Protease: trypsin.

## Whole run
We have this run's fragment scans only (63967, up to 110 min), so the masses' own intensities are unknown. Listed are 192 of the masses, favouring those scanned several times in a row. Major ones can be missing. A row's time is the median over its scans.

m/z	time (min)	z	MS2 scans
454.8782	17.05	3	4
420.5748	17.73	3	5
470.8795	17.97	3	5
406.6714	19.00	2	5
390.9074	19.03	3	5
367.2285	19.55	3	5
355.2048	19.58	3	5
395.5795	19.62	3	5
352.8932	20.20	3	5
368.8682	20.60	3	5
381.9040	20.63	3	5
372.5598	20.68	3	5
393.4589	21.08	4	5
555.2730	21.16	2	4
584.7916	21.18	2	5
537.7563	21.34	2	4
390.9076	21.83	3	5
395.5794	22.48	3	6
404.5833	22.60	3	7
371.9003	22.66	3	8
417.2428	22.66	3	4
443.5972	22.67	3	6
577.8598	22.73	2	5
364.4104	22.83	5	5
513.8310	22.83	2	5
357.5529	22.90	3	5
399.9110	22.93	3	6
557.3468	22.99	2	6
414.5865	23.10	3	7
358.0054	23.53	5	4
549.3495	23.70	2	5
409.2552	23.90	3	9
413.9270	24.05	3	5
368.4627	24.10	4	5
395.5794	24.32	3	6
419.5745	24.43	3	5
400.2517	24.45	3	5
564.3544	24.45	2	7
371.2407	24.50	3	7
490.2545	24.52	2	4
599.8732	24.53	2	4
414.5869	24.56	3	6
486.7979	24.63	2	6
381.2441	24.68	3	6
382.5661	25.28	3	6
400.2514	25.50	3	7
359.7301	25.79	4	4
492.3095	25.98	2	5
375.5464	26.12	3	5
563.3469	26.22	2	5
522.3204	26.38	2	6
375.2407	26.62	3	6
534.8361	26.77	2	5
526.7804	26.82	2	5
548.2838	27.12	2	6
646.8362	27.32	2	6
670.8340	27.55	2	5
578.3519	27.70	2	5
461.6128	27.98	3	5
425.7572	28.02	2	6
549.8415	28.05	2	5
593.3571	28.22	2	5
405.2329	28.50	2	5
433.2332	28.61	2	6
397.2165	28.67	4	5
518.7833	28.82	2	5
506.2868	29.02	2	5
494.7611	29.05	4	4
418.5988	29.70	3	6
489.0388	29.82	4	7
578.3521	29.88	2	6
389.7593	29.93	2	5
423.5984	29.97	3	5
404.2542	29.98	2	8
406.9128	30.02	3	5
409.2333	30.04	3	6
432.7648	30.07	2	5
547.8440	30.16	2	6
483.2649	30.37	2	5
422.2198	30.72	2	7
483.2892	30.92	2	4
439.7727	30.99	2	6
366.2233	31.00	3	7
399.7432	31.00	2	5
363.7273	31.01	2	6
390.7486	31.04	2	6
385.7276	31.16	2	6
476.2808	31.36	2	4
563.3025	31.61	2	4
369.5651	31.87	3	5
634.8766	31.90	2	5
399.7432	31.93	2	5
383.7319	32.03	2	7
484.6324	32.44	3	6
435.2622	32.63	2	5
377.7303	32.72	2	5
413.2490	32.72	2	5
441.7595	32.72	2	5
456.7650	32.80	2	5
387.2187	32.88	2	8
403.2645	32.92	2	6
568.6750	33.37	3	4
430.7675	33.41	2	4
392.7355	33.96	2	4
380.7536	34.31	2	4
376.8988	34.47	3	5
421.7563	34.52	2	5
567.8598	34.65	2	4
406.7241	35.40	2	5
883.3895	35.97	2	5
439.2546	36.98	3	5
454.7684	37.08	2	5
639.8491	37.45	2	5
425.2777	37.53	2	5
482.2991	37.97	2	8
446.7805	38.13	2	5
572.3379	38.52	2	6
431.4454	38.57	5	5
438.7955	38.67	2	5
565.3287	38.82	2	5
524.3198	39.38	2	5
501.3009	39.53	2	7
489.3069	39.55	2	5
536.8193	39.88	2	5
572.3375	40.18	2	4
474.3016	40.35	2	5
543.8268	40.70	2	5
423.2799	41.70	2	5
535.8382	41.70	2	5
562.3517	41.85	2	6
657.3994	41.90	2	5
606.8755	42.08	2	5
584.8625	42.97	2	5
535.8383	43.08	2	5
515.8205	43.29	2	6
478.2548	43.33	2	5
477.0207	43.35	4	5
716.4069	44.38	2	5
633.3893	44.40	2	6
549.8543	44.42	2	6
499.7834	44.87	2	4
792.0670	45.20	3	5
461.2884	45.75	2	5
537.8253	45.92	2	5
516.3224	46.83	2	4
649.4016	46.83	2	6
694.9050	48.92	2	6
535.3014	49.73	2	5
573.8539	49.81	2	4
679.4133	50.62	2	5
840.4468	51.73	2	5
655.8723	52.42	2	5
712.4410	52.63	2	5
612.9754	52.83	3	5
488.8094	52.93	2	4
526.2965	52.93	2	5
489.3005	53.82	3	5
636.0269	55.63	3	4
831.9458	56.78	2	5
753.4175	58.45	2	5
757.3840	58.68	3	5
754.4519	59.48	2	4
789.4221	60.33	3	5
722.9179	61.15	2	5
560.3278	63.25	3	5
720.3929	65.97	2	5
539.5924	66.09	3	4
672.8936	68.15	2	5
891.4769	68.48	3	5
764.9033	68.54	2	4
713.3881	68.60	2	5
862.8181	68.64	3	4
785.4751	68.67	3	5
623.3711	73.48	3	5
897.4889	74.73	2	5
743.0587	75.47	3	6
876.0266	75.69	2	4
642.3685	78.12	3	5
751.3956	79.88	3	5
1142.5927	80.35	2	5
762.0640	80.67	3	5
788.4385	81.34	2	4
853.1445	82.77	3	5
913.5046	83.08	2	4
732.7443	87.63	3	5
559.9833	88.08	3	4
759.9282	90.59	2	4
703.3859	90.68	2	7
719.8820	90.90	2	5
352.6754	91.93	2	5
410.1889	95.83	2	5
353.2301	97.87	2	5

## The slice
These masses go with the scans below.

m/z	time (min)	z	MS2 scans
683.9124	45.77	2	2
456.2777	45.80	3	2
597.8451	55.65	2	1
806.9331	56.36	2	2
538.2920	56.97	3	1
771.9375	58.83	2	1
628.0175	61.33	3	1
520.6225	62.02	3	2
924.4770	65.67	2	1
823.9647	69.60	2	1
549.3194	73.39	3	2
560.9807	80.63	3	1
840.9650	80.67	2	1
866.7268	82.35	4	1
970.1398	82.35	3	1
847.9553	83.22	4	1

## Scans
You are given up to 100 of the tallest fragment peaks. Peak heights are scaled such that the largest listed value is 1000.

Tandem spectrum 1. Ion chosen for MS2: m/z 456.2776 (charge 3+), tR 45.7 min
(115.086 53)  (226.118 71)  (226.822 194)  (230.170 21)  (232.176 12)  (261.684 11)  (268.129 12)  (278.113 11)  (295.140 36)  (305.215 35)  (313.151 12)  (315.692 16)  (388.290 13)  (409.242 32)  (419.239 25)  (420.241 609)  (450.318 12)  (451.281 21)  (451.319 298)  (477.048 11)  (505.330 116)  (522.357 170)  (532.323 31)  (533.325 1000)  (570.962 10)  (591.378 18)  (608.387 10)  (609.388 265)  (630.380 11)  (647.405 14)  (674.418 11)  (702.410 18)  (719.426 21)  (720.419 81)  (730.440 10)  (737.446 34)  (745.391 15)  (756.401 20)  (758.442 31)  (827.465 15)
Annotation:
451.319 → y1
522.357 → y2
261.684 → y2^2
609.388 → y3
737.446 → y4
420.241 → b1
533.325 → b2
630.380 → b3
758.442 → b4
591.378 → y3-H2O
720.419 → y4-NH3
409.242 → y5-NH3^2
827.465 → b5-H2O
505.330 → a2
730.440 → a4
226.118 → internal PQ
295.140 → internal PQS-H2O
313.151 → internal PQS
305.215 → cleaved tag
Best hit: (+304.21)-DLPQSAK(+304.21) [almost certain, 99%]

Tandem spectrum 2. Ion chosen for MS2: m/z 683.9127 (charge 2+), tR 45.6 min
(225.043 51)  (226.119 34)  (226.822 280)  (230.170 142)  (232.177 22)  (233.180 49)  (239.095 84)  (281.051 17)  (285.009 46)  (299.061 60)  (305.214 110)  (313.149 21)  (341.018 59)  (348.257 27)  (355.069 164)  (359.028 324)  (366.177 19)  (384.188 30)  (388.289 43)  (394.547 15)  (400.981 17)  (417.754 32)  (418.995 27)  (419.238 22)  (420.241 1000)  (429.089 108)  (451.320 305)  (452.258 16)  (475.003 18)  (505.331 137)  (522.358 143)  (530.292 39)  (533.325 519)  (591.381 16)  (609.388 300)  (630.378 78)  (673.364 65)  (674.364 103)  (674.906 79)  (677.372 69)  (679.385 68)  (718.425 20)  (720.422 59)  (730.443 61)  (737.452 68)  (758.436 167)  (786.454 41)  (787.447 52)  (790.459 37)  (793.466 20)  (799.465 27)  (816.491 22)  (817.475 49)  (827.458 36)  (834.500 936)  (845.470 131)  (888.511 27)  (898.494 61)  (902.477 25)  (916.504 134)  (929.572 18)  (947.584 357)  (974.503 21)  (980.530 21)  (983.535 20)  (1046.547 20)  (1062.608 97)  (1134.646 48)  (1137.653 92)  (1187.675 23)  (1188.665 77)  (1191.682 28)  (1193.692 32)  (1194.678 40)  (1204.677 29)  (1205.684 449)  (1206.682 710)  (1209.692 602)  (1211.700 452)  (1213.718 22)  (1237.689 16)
The same neutral mass as scan 1, at another charge and at about the same time. Shared peaks include that scan's b1, b2, b3, b4, y1, y2, y3 and y4.
Annotation:
451.320 → y1
522.358 → y2
609.388 → y3
737.452 → y4
834.500 → y5
417.754 → y5^2
947.584 → y6
420.241 → b1
533.325 → b2
630.378 → b3
758.436 → b4
845.470 → b5
916.504 → b6
591.381 → y3-H2O
720.422 → y4-NH3
816.491 → y5-H2O
817.475 → y5-NH3
929.572 → y6-H2O
827.458 → b5-H2O
898.494 → b6-H2O
505.331 → a2
730.443 → a4
888.511 → a6
674.906 → parent-H2O^2
226.119 → internal PQ
313.149 → internal PQS
384.188 → internal PQSA
305.214 → cleaved tag
Best hit: (+304.21)-DLPQSAK(+304.21) [almost certain, 99%]

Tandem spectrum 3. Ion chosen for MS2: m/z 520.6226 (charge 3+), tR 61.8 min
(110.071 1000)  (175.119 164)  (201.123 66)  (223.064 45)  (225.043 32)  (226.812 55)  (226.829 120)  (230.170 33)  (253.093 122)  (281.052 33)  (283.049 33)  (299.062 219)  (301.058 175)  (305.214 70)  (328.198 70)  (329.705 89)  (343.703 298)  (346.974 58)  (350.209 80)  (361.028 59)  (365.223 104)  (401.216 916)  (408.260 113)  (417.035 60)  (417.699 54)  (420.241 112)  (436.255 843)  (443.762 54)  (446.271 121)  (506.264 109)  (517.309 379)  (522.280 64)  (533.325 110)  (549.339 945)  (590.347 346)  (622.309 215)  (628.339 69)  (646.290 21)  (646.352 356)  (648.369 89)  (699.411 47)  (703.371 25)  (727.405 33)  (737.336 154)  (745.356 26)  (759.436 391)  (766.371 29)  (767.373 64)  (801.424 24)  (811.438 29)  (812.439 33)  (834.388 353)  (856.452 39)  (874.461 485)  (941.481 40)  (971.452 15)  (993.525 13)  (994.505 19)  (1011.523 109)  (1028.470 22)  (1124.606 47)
Annotation:
175.119 → y1
446.271 → y4
517.309 → y5
646.352 → y6
759.436 → y7
874.461 → y8
1011.523 → y9
506.264 → y9^2
1124.606 → y10
436.255 → b1
549.339 → b2
343.703 → b3^2
801.424 → b4
401.216 → b4^2
522.280 → b6^2
328.198 → y3-NH3
628.339 → y6-H2O
856.452 → y8-H2O
408.260 → a1
253.093 → internal HD
110.071 → immonium H
305.214 → cleaved tag
Best hit: (+304.21)-MIHDLEATGIR [almost certain, 99%]
Probable second peptide in the scan: (+304.21)-DLGHPDFNWR/3 at m/z 520.94, with b2 533.325, b3 590.347, y4 622.309, b4 727.405, y5 737.336, y6 834.388, y7 971.452, y8 1028.470

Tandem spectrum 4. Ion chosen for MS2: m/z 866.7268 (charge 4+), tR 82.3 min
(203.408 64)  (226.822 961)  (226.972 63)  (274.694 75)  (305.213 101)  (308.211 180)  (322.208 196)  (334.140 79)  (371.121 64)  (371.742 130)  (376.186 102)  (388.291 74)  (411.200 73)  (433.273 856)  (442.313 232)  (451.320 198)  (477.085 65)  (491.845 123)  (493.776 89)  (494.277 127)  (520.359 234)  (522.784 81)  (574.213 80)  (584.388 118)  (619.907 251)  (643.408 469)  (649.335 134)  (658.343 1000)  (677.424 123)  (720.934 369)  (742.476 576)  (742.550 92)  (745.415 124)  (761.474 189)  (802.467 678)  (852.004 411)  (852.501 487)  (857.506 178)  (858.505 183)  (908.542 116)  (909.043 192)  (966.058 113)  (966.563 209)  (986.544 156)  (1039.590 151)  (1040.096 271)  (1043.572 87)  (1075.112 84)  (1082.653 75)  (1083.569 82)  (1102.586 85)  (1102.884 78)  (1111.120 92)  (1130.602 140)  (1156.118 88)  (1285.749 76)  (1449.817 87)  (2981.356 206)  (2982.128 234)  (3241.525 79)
Annotation:
451.320 → y1
442.313 → y2^2
491.845 → y3^2
520.359 → y4^2
584.388 → y5^2
619.907 → y6^2
677.424 → y7^2
720.934 → y8^2
802.467 → y9^2
852.004 → y10^2
908.542 → y11^2
966.058 → y12^2
1039.590 → y13^2
1075.112 → y14^2
433.273 → b1
643.408 → b3
742.476 → b4
857.506 → b5
986.544 → b6
1043.572 → b7
1130.602 → b8
334.140 → internal AFD
376.186 → internal FDI
305.213 → cleaved tag
852.501 → y10^2 isotope
858.505 → b5 isotope
909.043 → y11^2 isotope
966.563 → y12^2 isotope
1040.096 → y13^2 isotope
Best hit: (+304.21)-QPIVDEGSNAAFDIVYSDAQGVK(+304.21)K(+304.21) [almost certain, 99%]

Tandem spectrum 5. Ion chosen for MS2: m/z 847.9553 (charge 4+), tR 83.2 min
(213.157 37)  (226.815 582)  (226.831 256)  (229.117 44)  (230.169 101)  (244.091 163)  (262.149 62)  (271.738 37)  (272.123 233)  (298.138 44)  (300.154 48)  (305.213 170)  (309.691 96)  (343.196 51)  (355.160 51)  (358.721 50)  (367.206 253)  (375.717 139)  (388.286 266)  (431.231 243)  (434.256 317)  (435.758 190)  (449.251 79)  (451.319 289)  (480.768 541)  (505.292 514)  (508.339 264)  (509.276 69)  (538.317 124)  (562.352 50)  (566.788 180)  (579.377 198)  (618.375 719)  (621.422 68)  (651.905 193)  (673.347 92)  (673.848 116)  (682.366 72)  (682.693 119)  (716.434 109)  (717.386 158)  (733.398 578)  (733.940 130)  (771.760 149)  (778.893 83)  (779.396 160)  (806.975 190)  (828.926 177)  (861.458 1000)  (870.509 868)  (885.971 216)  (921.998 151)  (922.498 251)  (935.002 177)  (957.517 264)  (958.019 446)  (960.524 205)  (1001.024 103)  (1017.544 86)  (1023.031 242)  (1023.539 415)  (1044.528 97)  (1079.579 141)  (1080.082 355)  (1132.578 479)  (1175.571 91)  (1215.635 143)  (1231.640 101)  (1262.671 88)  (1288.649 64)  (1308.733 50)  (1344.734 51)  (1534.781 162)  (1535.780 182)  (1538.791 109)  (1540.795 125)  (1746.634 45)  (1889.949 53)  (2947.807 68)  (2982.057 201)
Annotation:
451.319 → y1
579.377 → y2
716.434 → y3
358.721 → y3^2
870.509 → y5
435.758 → y5^2
651.905 → y6^2
806.975 → y8^2
538.317 → y8^3
921.998 → y10^2
957.517 → y11^2
1023.031 → y12^2
682.366 → y12^3
1079.579 → y13^2
434.256 → b1
505.292 → b2
618.375 → b3
733.398 → b4
861.458 → b5
960.524 → b6
1017.544 → b7
1132.578 → b8
1231.640 → b9
1344.734 → b10
562.352 → y2-NH3
213.157 → internal VL
229.117 → internal LD
244.091 → internal DQ
272.123 → internal VGD
300.154 → internal ALD
305.213 → cleaved tag
922.498 → y10^2 isotope
958.019 → y11^2 isotope
1023.539 → y12^2 isotope
1080.082 → y13^2 isotope
Best hit: (+304.21)-EALDQVGDVLMADDFYK(+304.21)PGHQK(+304.21) [almost certain, 99%]

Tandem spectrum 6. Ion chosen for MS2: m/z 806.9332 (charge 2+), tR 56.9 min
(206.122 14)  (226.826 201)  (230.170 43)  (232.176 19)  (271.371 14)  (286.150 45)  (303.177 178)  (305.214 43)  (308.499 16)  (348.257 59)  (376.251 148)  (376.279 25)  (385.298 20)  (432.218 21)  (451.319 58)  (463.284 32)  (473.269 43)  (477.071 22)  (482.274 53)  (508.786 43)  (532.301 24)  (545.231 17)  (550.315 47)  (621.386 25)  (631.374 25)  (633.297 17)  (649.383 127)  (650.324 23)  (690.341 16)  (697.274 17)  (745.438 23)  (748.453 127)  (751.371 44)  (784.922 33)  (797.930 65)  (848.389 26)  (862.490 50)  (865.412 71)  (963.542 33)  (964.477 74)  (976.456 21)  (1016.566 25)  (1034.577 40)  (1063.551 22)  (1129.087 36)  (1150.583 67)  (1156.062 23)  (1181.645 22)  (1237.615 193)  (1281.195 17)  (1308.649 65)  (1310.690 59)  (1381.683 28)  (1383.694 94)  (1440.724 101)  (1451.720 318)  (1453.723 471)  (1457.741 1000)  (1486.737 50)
Annotation:
303.177 → y2
432.218 → y3
650.324 → y5
751.371 → y6
865.412 → y7
964.477 → y8
1063.551 → y9
1150.583 → y10
1237.615 → y11
376.251 → b1
463.284 → b2
550.315 → b3
649.383 → b4
748.453 → b5
862.490 → b6
963.542 → b7
1034.577 → b8
1181.645 → b9
1310.690 → b10
286.150 → y2-NH3
633.297 → y5-NH3
848.389 → y7-NH3
532.301 → b3-H2O
631.374 → b4-H2O
1016.566 → b8-H2O
348.257 → a1
621.386 → a4
797.930 → parent-H2O^2
305.214 → cleaved tag
Best hit: (+304.21)-ASSVVNTAFEQR [almost certain, 99%]

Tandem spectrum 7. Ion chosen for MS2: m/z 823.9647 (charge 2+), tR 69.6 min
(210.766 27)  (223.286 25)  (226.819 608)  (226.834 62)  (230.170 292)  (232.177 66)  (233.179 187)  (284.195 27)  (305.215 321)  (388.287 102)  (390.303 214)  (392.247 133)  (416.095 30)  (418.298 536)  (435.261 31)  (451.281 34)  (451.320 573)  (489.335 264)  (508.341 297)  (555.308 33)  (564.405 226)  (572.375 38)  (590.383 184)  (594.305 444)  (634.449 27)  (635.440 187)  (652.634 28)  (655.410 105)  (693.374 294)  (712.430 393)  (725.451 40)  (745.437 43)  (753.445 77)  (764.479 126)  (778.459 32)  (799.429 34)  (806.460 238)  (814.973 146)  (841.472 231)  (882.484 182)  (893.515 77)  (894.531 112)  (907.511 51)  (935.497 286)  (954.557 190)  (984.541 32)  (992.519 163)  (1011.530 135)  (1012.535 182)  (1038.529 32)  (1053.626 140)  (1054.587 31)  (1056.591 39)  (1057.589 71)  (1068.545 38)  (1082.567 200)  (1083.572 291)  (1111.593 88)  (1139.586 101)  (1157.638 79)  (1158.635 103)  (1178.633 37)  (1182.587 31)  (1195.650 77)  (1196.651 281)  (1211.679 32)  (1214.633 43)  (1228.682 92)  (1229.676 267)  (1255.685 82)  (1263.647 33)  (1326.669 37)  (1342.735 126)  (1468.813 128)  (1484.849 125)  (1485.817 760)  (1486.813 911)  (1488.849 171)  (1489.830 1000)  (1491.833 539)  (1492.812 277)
Annotation:
451.320 → y1
508.341 → y2
655.410 → y3
712.430 → y4
841.472 → y5
954.557 → y6
1053.626 → y7
1255.685 → y9
392.247 → b1
594.305 → b3
693.374 → b4
806.460 → b5
935.497 → b6
992.519 → b7
1139.586 → b8
451.281 → a2
778.459 → a5
907.511 → a6
1111.593 → a8
305.215 → cleaved tag
Best hit: (+304.21)-SSDVLEGFGK(+304.21) [almost certain, 99%]
Probable second peptide in the scan: (+304.21)-IATYEEALK(+304.21)/2 at m/z 823.49, with b2 489.335, y2 564.405, b3 590.383, y3 635.440, b4 753.445, y4 764.479, b5 882.484, b6 1011.530, y6 1056.591, b7 1082.567, y7 1157.638, b8 1195.650, y8 1228.682

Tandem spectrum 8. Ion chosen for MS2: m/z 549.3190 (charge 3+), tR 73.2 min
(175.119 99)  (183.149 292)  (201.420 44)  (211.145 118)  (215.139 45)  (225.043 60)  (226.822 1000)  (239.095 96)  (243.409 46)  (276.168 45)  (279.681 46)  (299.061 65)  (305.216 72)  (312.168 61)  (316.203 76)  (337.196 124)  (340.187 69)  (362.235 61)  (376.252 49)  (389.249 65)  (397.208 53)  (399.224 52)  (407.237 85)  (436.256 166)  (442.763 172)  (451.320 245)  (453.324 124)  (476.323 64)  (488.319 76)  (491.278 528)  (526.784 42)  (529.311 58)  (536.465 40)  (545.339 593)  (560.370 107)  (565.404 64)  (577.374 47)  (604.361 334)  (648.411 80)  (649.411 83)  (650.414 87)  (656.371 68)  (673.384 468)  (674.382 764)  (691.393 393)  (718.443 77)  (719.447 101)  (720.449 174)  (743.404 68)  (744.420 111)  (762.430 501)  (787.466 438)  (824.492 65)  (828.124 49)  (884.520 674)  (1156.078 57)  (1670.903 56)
Annotation:
175.119 → y1
276.168 → y2
389.249 → y3
488.319 → y4
545.339 → y5
674.382 → y6
787.466 → y7
884.520 → y8
442.763 → y8^2
362.235 → b1
491.278 → b2
604.361 → b3
691.393 → b4
762.430 → b5
656.371 → y6-H2O
673.384 → b4-H2O
744.420 → b5-H2O
183.149 → internal PL-CO
211.145 → internal PL
215.139 → internal IT
340.187 → internal PLE
397.208 → internal PLEG
399.224 → internal LEGV
305.216 → cleaved tag
Best hit: (+304.21)-GELSAPLEGVITR [almost certain, 99%]

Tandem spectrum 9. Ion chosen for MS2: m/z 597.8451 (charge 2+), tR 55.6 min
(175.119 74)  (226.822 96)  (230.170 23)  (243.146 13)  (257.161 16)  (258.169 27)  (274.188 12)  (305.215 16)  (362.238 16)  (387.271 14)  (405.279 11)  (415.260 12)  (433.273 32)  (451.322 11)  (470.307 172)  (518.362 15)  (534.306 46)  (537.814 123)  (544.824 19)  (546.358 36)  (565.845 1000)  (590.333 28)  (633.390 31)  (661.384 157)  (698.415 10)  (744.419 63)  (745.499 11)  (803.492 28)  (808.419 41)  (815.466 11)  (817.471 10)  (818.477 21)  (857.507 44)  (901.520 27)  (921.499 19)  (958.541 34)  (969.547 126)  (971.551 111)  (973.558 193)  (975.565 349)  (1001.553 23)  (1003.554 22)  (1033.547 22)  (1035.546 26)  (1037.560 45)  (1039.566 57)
Annotation:
175.119 → y1
274.188 → y2
387.271 → y3
534.306 → y4
362.238 → b1
433.273 → b2
546.358 → b3
661.384 → b4
808.419 → b5
921.499 → b6
257.161 → y2-NH3
470.307 → y4-CH4SO
698.415 → y6-CH4SO
415.260 → b2-H2O
744.419 → b5-CH4SO
857.507 → b6-CH4SO
405.279 → a2
518.362 → a3
633.390 → a4
565.845 → parent-CH4SO^2
305.215 → cleaved tag
Best hit: (+304.21)-GAIDM(+15.99)IVR [almost certain, 99%]

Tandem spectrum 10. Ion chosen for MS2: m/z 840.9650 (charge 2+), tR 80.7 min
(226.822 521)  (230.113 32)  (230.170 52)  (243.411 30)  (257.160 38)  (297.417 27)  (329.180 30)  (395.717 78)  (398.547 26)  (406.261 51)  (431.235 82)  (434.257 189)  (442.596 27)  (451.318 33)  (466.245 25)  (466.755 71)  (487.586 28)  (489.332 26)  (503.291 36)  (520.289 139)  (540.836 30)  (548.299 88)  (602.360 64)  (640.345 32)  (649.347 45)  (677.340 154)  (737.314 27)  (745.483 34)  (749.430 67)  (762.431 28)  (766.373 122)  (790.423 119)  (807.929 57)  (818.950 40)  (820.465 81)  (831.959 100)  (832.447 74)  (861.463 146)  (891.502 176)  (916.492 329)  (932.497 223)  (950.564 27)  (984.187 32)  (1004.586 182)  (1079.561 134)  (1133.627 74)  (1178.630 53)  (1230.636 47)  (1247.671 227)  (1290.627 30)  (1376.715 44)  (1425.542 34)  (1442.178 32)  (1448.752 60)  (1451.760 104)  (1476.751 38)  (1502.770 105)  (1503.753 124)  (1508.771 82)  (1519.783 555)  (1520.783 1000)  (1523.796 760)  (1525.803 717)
Annotation:
503.291 → y4
602.360 → y5
749.430 → y6
820.465 → y7
891.502 → y8
1004.586 → y9
1133.627 → y10
1247.671 → y11
434.257 → b1
548.299 → b2
677.340 → b3
790.423 → b4
861.463 → b5
932.497 → b6
1079.561 → b7
1178.630 → b8
257.160 → y2-NH3
1230.636 → y11-NH3
406.261 → a1
649.347 → a3
762.431 → a4
831.959 → parent-H2O^2
832.447 → parent-NH3^2
329.180 → internal VTQ
Best hit: (+304.21)-ENELAAFVTQVR [almost certain, 99%]

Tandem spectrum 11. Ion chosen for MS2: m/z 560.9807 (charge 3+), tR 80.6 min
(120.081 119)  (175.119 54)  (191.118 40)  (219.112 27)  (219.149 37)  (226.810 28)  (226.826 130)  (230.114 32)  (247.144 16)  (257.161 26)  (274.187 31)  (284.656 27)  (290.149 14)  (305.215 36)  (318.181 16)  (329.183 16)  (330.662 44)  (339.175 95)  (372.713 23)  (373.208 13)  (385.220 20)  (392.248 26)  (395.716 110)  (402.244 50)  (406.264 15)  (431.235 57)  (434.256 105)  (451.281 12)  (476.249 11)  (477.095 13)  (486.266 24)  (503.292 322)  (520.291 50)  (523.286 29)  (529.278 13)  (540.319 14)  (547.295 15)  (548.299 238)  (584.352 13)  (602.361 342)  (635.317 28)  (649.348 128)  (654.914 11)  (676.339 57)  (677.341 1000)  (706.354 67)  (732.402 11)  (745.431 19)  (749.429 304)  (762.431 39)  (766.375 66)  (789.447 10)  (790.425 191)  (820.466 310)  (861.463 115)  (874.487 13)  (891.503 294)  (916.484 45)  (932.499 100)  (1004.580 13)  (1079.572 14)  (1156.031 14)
Same neutral mass as scan 10, in a different charge state and at about the same time. Shared peaks include scan 10's b6, b7, y4, y5, y6, y7, y8 and y9.
Annotation:
175.119 → y1
274.187 → y2
402.244 → y3
503.292 → y4
602.361 → y5
749.429 → y6
820.466 → y7
891.503 → y8
1004.580 → y9
434.256 → b1
548.299 → b2
677.341 → b3
790.425 → b4
861.463 → b5
932.499 → b6
1079.572 → b7
257.161 → y2-NH3
385.220 → y3-NH3
486.266 → y4-NH3
584.352 → y5-H2O
732.402 → y6-NH3
406.264 → a1
649.348 → a3
762.431 → a4
191.118 → internal AF-CO
219.112 → internal AF
219.149 → internal FV-CO
230.114 → internal TQ
247.144 → internal FV
290.149 → internal AAF
318.181 → internal AFV
329.183 → internal VTQ
476.249 → internal FVTQ
120.081 → immonium F
305.215 → cleaved tag
Best hit: (+304.21)-ENELAAFVTQVR [almost certain, 99%]
Probable second peptide in the scan: (+304.21)-SMQDPIADMLTR/3 at m/z 561.29, with y4 520.291, b2 523.286, y5 635.317, y6 706.354, b4 766.375, y8 916.484

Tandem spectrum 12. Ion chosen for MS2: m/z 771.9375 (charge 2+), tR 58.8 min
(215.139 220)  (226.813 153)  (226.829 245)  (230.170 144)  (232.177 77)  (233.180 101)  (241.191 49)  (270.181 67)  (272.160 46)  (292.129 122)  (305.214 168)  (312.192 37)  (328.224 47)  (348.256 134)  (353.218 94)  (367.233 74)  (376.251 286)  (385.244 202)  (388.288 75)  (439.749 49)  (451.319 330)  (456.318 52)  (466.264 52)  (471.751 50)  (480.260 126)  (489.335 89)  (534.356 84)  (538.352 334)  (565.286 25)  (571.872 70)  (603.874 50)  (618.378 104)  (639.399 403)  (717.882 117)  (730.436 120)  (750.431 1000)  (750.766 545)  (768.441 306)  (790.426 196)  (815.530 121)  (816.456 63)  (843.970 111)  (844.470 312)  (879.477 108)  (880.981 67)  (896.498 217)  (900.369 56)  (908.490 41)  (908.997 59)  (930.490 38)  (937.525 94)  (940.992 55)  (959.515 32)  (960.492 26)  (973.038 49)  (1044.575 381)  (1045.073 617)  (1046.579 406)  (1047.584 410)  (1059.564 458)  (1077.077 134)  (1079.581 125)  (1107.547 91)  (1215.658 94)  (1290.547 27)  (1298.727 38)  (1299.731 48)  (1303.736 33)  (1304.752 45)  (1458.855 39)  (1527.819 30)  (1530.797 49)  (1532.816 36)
Annotation:
451.319 → y1
538.352 → y2
639.399 → y3
768.441 → y4
896.498 → y5
1059.564 → y6
1215.658 → y8
215.139 → b2
328.224 → b3
385.244 → b4
750.431 → y4-H2O
879.477 → y5-NH3
439.749 → y5-H2O^2
367.233 → b4-H2O
270.181 → internal LGV
305.214 → cleaved tag
Best hit: TILGVYQETSK(+304.21) [almost certain, 99%]

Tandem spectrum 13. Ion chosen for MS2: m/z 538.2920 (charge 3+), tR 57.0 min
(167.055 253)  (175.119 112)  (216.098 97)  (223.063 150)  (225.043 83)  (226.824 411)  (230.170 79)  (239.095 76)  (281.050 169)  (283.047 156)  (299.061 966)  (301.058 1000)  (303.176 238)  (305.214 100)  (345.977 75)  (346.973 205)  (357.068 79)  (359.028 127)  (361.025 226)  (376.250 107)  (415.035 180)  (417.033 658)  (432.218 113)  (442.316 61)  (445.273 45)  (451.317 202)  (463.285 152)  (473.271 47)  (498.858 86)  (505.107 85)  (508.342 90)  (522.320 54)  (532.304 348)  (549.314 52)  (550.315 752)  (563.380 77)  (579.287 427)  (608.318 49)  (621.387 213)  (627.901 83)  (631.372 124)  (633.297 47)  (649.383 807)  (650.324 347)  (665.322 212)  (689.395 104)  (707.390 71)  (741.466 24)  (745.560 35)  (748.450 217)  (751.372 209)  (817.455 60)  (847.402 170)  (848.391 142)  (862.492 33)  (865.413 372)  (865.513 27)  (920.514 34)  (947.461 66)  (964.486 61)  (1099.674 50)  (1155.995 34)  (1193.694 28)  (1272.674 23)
Same neutral mass as scan 6, at another charge and at about the same time. The peaks in common include scan 6's b5, b6, y2, y3, y5, y6, y7 and y8.
Annotation:
175.119 → y1
303.176 → y2
432.218 → y3
579.287 → y4
650.324 → y5
751.372 → y6
865.413 → y7
964.486 → y8
376.250 → b1
463.285 → b2
550.315 → b3
649.383 → b4
748.450 → b5
862.492 → b6
633.297 → y5-NH3
847.402 → y7-H2O
848.391 → y7-NH3
947.461 → y8-NH3
445.273 → b2-H2O
532.304 → b3-H2O
631.372 → b4-H2O
522.320 → a3
621.387 → a4
216.098 → internal NT
305.214 → cleaved tag
Best hit: (+304.21)-ASSVVNTAFEQR [almost certain, 99%]

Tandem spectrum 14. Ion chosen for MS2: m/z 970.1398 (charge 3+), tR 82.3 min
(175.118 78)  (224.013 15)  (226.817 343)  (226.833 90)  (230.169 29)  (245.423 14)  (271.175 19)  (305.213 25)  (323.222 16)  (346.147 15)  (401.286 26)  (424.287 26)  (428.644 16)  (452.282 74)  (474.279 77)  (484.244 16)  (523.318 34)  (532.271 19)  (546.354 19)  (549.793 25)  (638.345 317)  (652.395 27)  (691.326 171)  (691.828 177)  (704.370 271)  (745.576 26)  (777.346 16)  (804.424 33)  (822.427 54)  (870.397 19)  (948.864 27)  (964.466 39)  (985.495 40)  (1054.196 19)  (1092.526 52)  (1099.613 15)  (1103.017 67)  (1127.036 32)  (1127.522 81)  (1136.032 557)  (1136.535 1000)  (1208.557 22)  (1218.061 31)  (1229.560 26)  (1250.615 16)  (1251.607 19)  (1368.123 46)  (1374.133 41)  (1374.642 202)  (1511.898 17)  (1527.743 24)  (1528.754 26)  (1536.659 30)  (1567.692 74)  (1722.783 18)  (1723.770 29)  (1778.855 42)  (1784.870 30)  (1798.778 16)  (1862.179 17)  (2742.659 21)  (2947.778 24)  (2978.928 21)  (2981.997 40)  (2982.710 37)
Annotation:
175.118 → y1
474.279 → y3
704.370 → y5
691.326 → y10^2
777.346 → y12^2
870.397 → y14^2
1136.032 → y19^2
452.282 → b1
523.318 → b2
638.345 → b3
822.427 → b5
985.495 → b6
1527.743 → b12
1103.017 → b17^2
1218.061 → b19^2
271.175 → y2-NH3
1536.659 → y12-NH3
1127.036 → y19-H2O^2
1127.522 → y19-NH3^2
804.424 → b5-H2O
424.287 → a1
964.466 → parent-NH3^3
532.271 → internal PSYLA
305.213 → cleaved tag
691.828 → y10^2 isotope
1136.535 → y19^2 isotope
1528.754 → b12 isotope
Best hit: (+304.21)-FADPSYLASVGDNREYDTEWLR [almost certain, 99%]

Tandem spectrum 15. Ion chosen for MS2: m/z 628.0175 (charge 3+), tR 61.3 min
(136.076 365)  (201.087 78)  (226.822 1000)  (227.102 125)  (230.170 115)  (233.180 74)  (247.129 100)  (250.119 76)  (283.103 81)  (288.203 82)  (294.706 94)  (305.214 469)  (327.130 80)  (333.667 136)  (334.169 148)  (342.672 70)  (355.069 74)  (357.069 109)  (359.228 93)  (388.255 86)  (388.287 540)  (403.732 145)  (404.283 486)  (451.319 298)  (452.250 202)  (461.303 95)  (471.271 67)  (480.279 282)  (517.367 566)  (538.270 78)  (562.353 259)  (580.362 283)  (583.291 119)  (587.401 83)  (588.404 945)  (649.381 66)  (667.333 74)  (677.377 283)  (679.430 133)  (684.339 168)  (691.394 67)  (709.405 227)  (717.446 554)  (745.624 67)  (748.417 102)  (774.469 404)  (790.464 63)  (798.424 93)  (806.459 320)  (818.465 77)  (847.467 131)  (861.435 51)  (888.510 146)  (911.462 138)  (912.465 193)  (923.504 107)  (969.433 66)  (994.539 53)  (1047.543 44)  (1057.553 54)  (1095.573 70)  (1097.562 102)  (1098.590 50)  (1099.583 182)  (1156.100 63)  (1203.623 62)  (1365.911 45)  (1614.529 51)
Annotation:
247.129 → y2
679.430 → y3
923.504 → y5
994.539 → y6
404.283 → b1
517.367 → b2
588.404 → b3
717.446 → b4
774.469 → b5
888.510 → b6
1203.623 → b9
818.465 → b10^2
790.464 → y4-H2O
1057.553 → b8-NH3
677.377 → internal DEK(+304.21)
748.417 → internal ADEK(+304.21)
305.214 → cleaved tag
Best hit: (+304.21)-VLAEGNADEK(+304.21)LD [almost certain, 99%]

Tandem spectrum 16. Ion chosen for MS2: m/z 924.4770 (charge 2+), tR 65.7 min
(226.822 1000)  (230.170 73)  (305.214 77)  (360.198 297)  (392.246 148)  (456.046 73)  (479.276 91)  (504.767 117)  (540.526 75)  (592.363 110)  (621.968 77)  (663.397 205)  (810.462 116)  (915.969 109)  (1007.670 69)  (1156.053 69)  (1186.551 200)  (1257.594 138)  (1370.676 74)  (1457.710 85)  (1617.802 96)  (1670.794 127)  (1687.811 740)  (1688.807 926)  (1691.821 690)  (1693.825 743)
Annotation:
360.198 → y3
392.246 → b1
479.276 → b2
592.363 → b3
663.397 → b4
810.462 → b5
915.969 → parent-NH3^2
305.214 → cleaved tag
Best hit: (+304.21)-SSLAFDTVYAEGQR [highly likely, 90%]

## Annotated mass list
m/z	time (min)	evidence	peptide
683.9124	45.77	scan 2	(+304.21)-DLPQSAK(+304.21)
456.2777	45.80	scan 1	(+304.21)-DLPQSAK(+304.21)
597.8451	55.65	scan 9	(+304.21)-GAIDM(+15.99)IVR
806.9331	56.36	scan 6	(+304.21)-ASSVVNTAFEQR
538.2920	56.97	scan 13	(+304.21)-ASSVVNTAFEQR
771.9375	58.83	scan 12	TILGVYQETSK(+304.21)
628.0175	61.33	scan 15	(+304.21)-VLAEGNADEK(+304.21)LD
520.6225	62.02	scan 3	(+304.21)-MIHDLEATGIR
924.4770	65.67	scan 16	(+304.21)-SSLAFDTVYAEGQR
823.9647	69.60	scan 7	(+304.21)-SSDVLEGFGK(+304.21)
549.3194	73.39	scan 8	(+304.21)-GELSAPLEGVITR
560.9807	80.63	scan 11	(+304.21)-ENELAAFVTQVR
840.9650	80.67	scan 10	(+304.21)-ENELAAFVTQVR
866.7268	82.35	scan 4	(+304.21)-QPIVDEGSNAAFDIVYSDAQGVK(+304.21)K(+304.21)
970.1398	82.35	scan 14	(+304.21)-FADPSYLASVGDNREYDTEWLR
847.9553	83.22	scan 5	(+304.21)-EALDQVGDVLMADDFYK(+304.21)PGHQK(+304.21)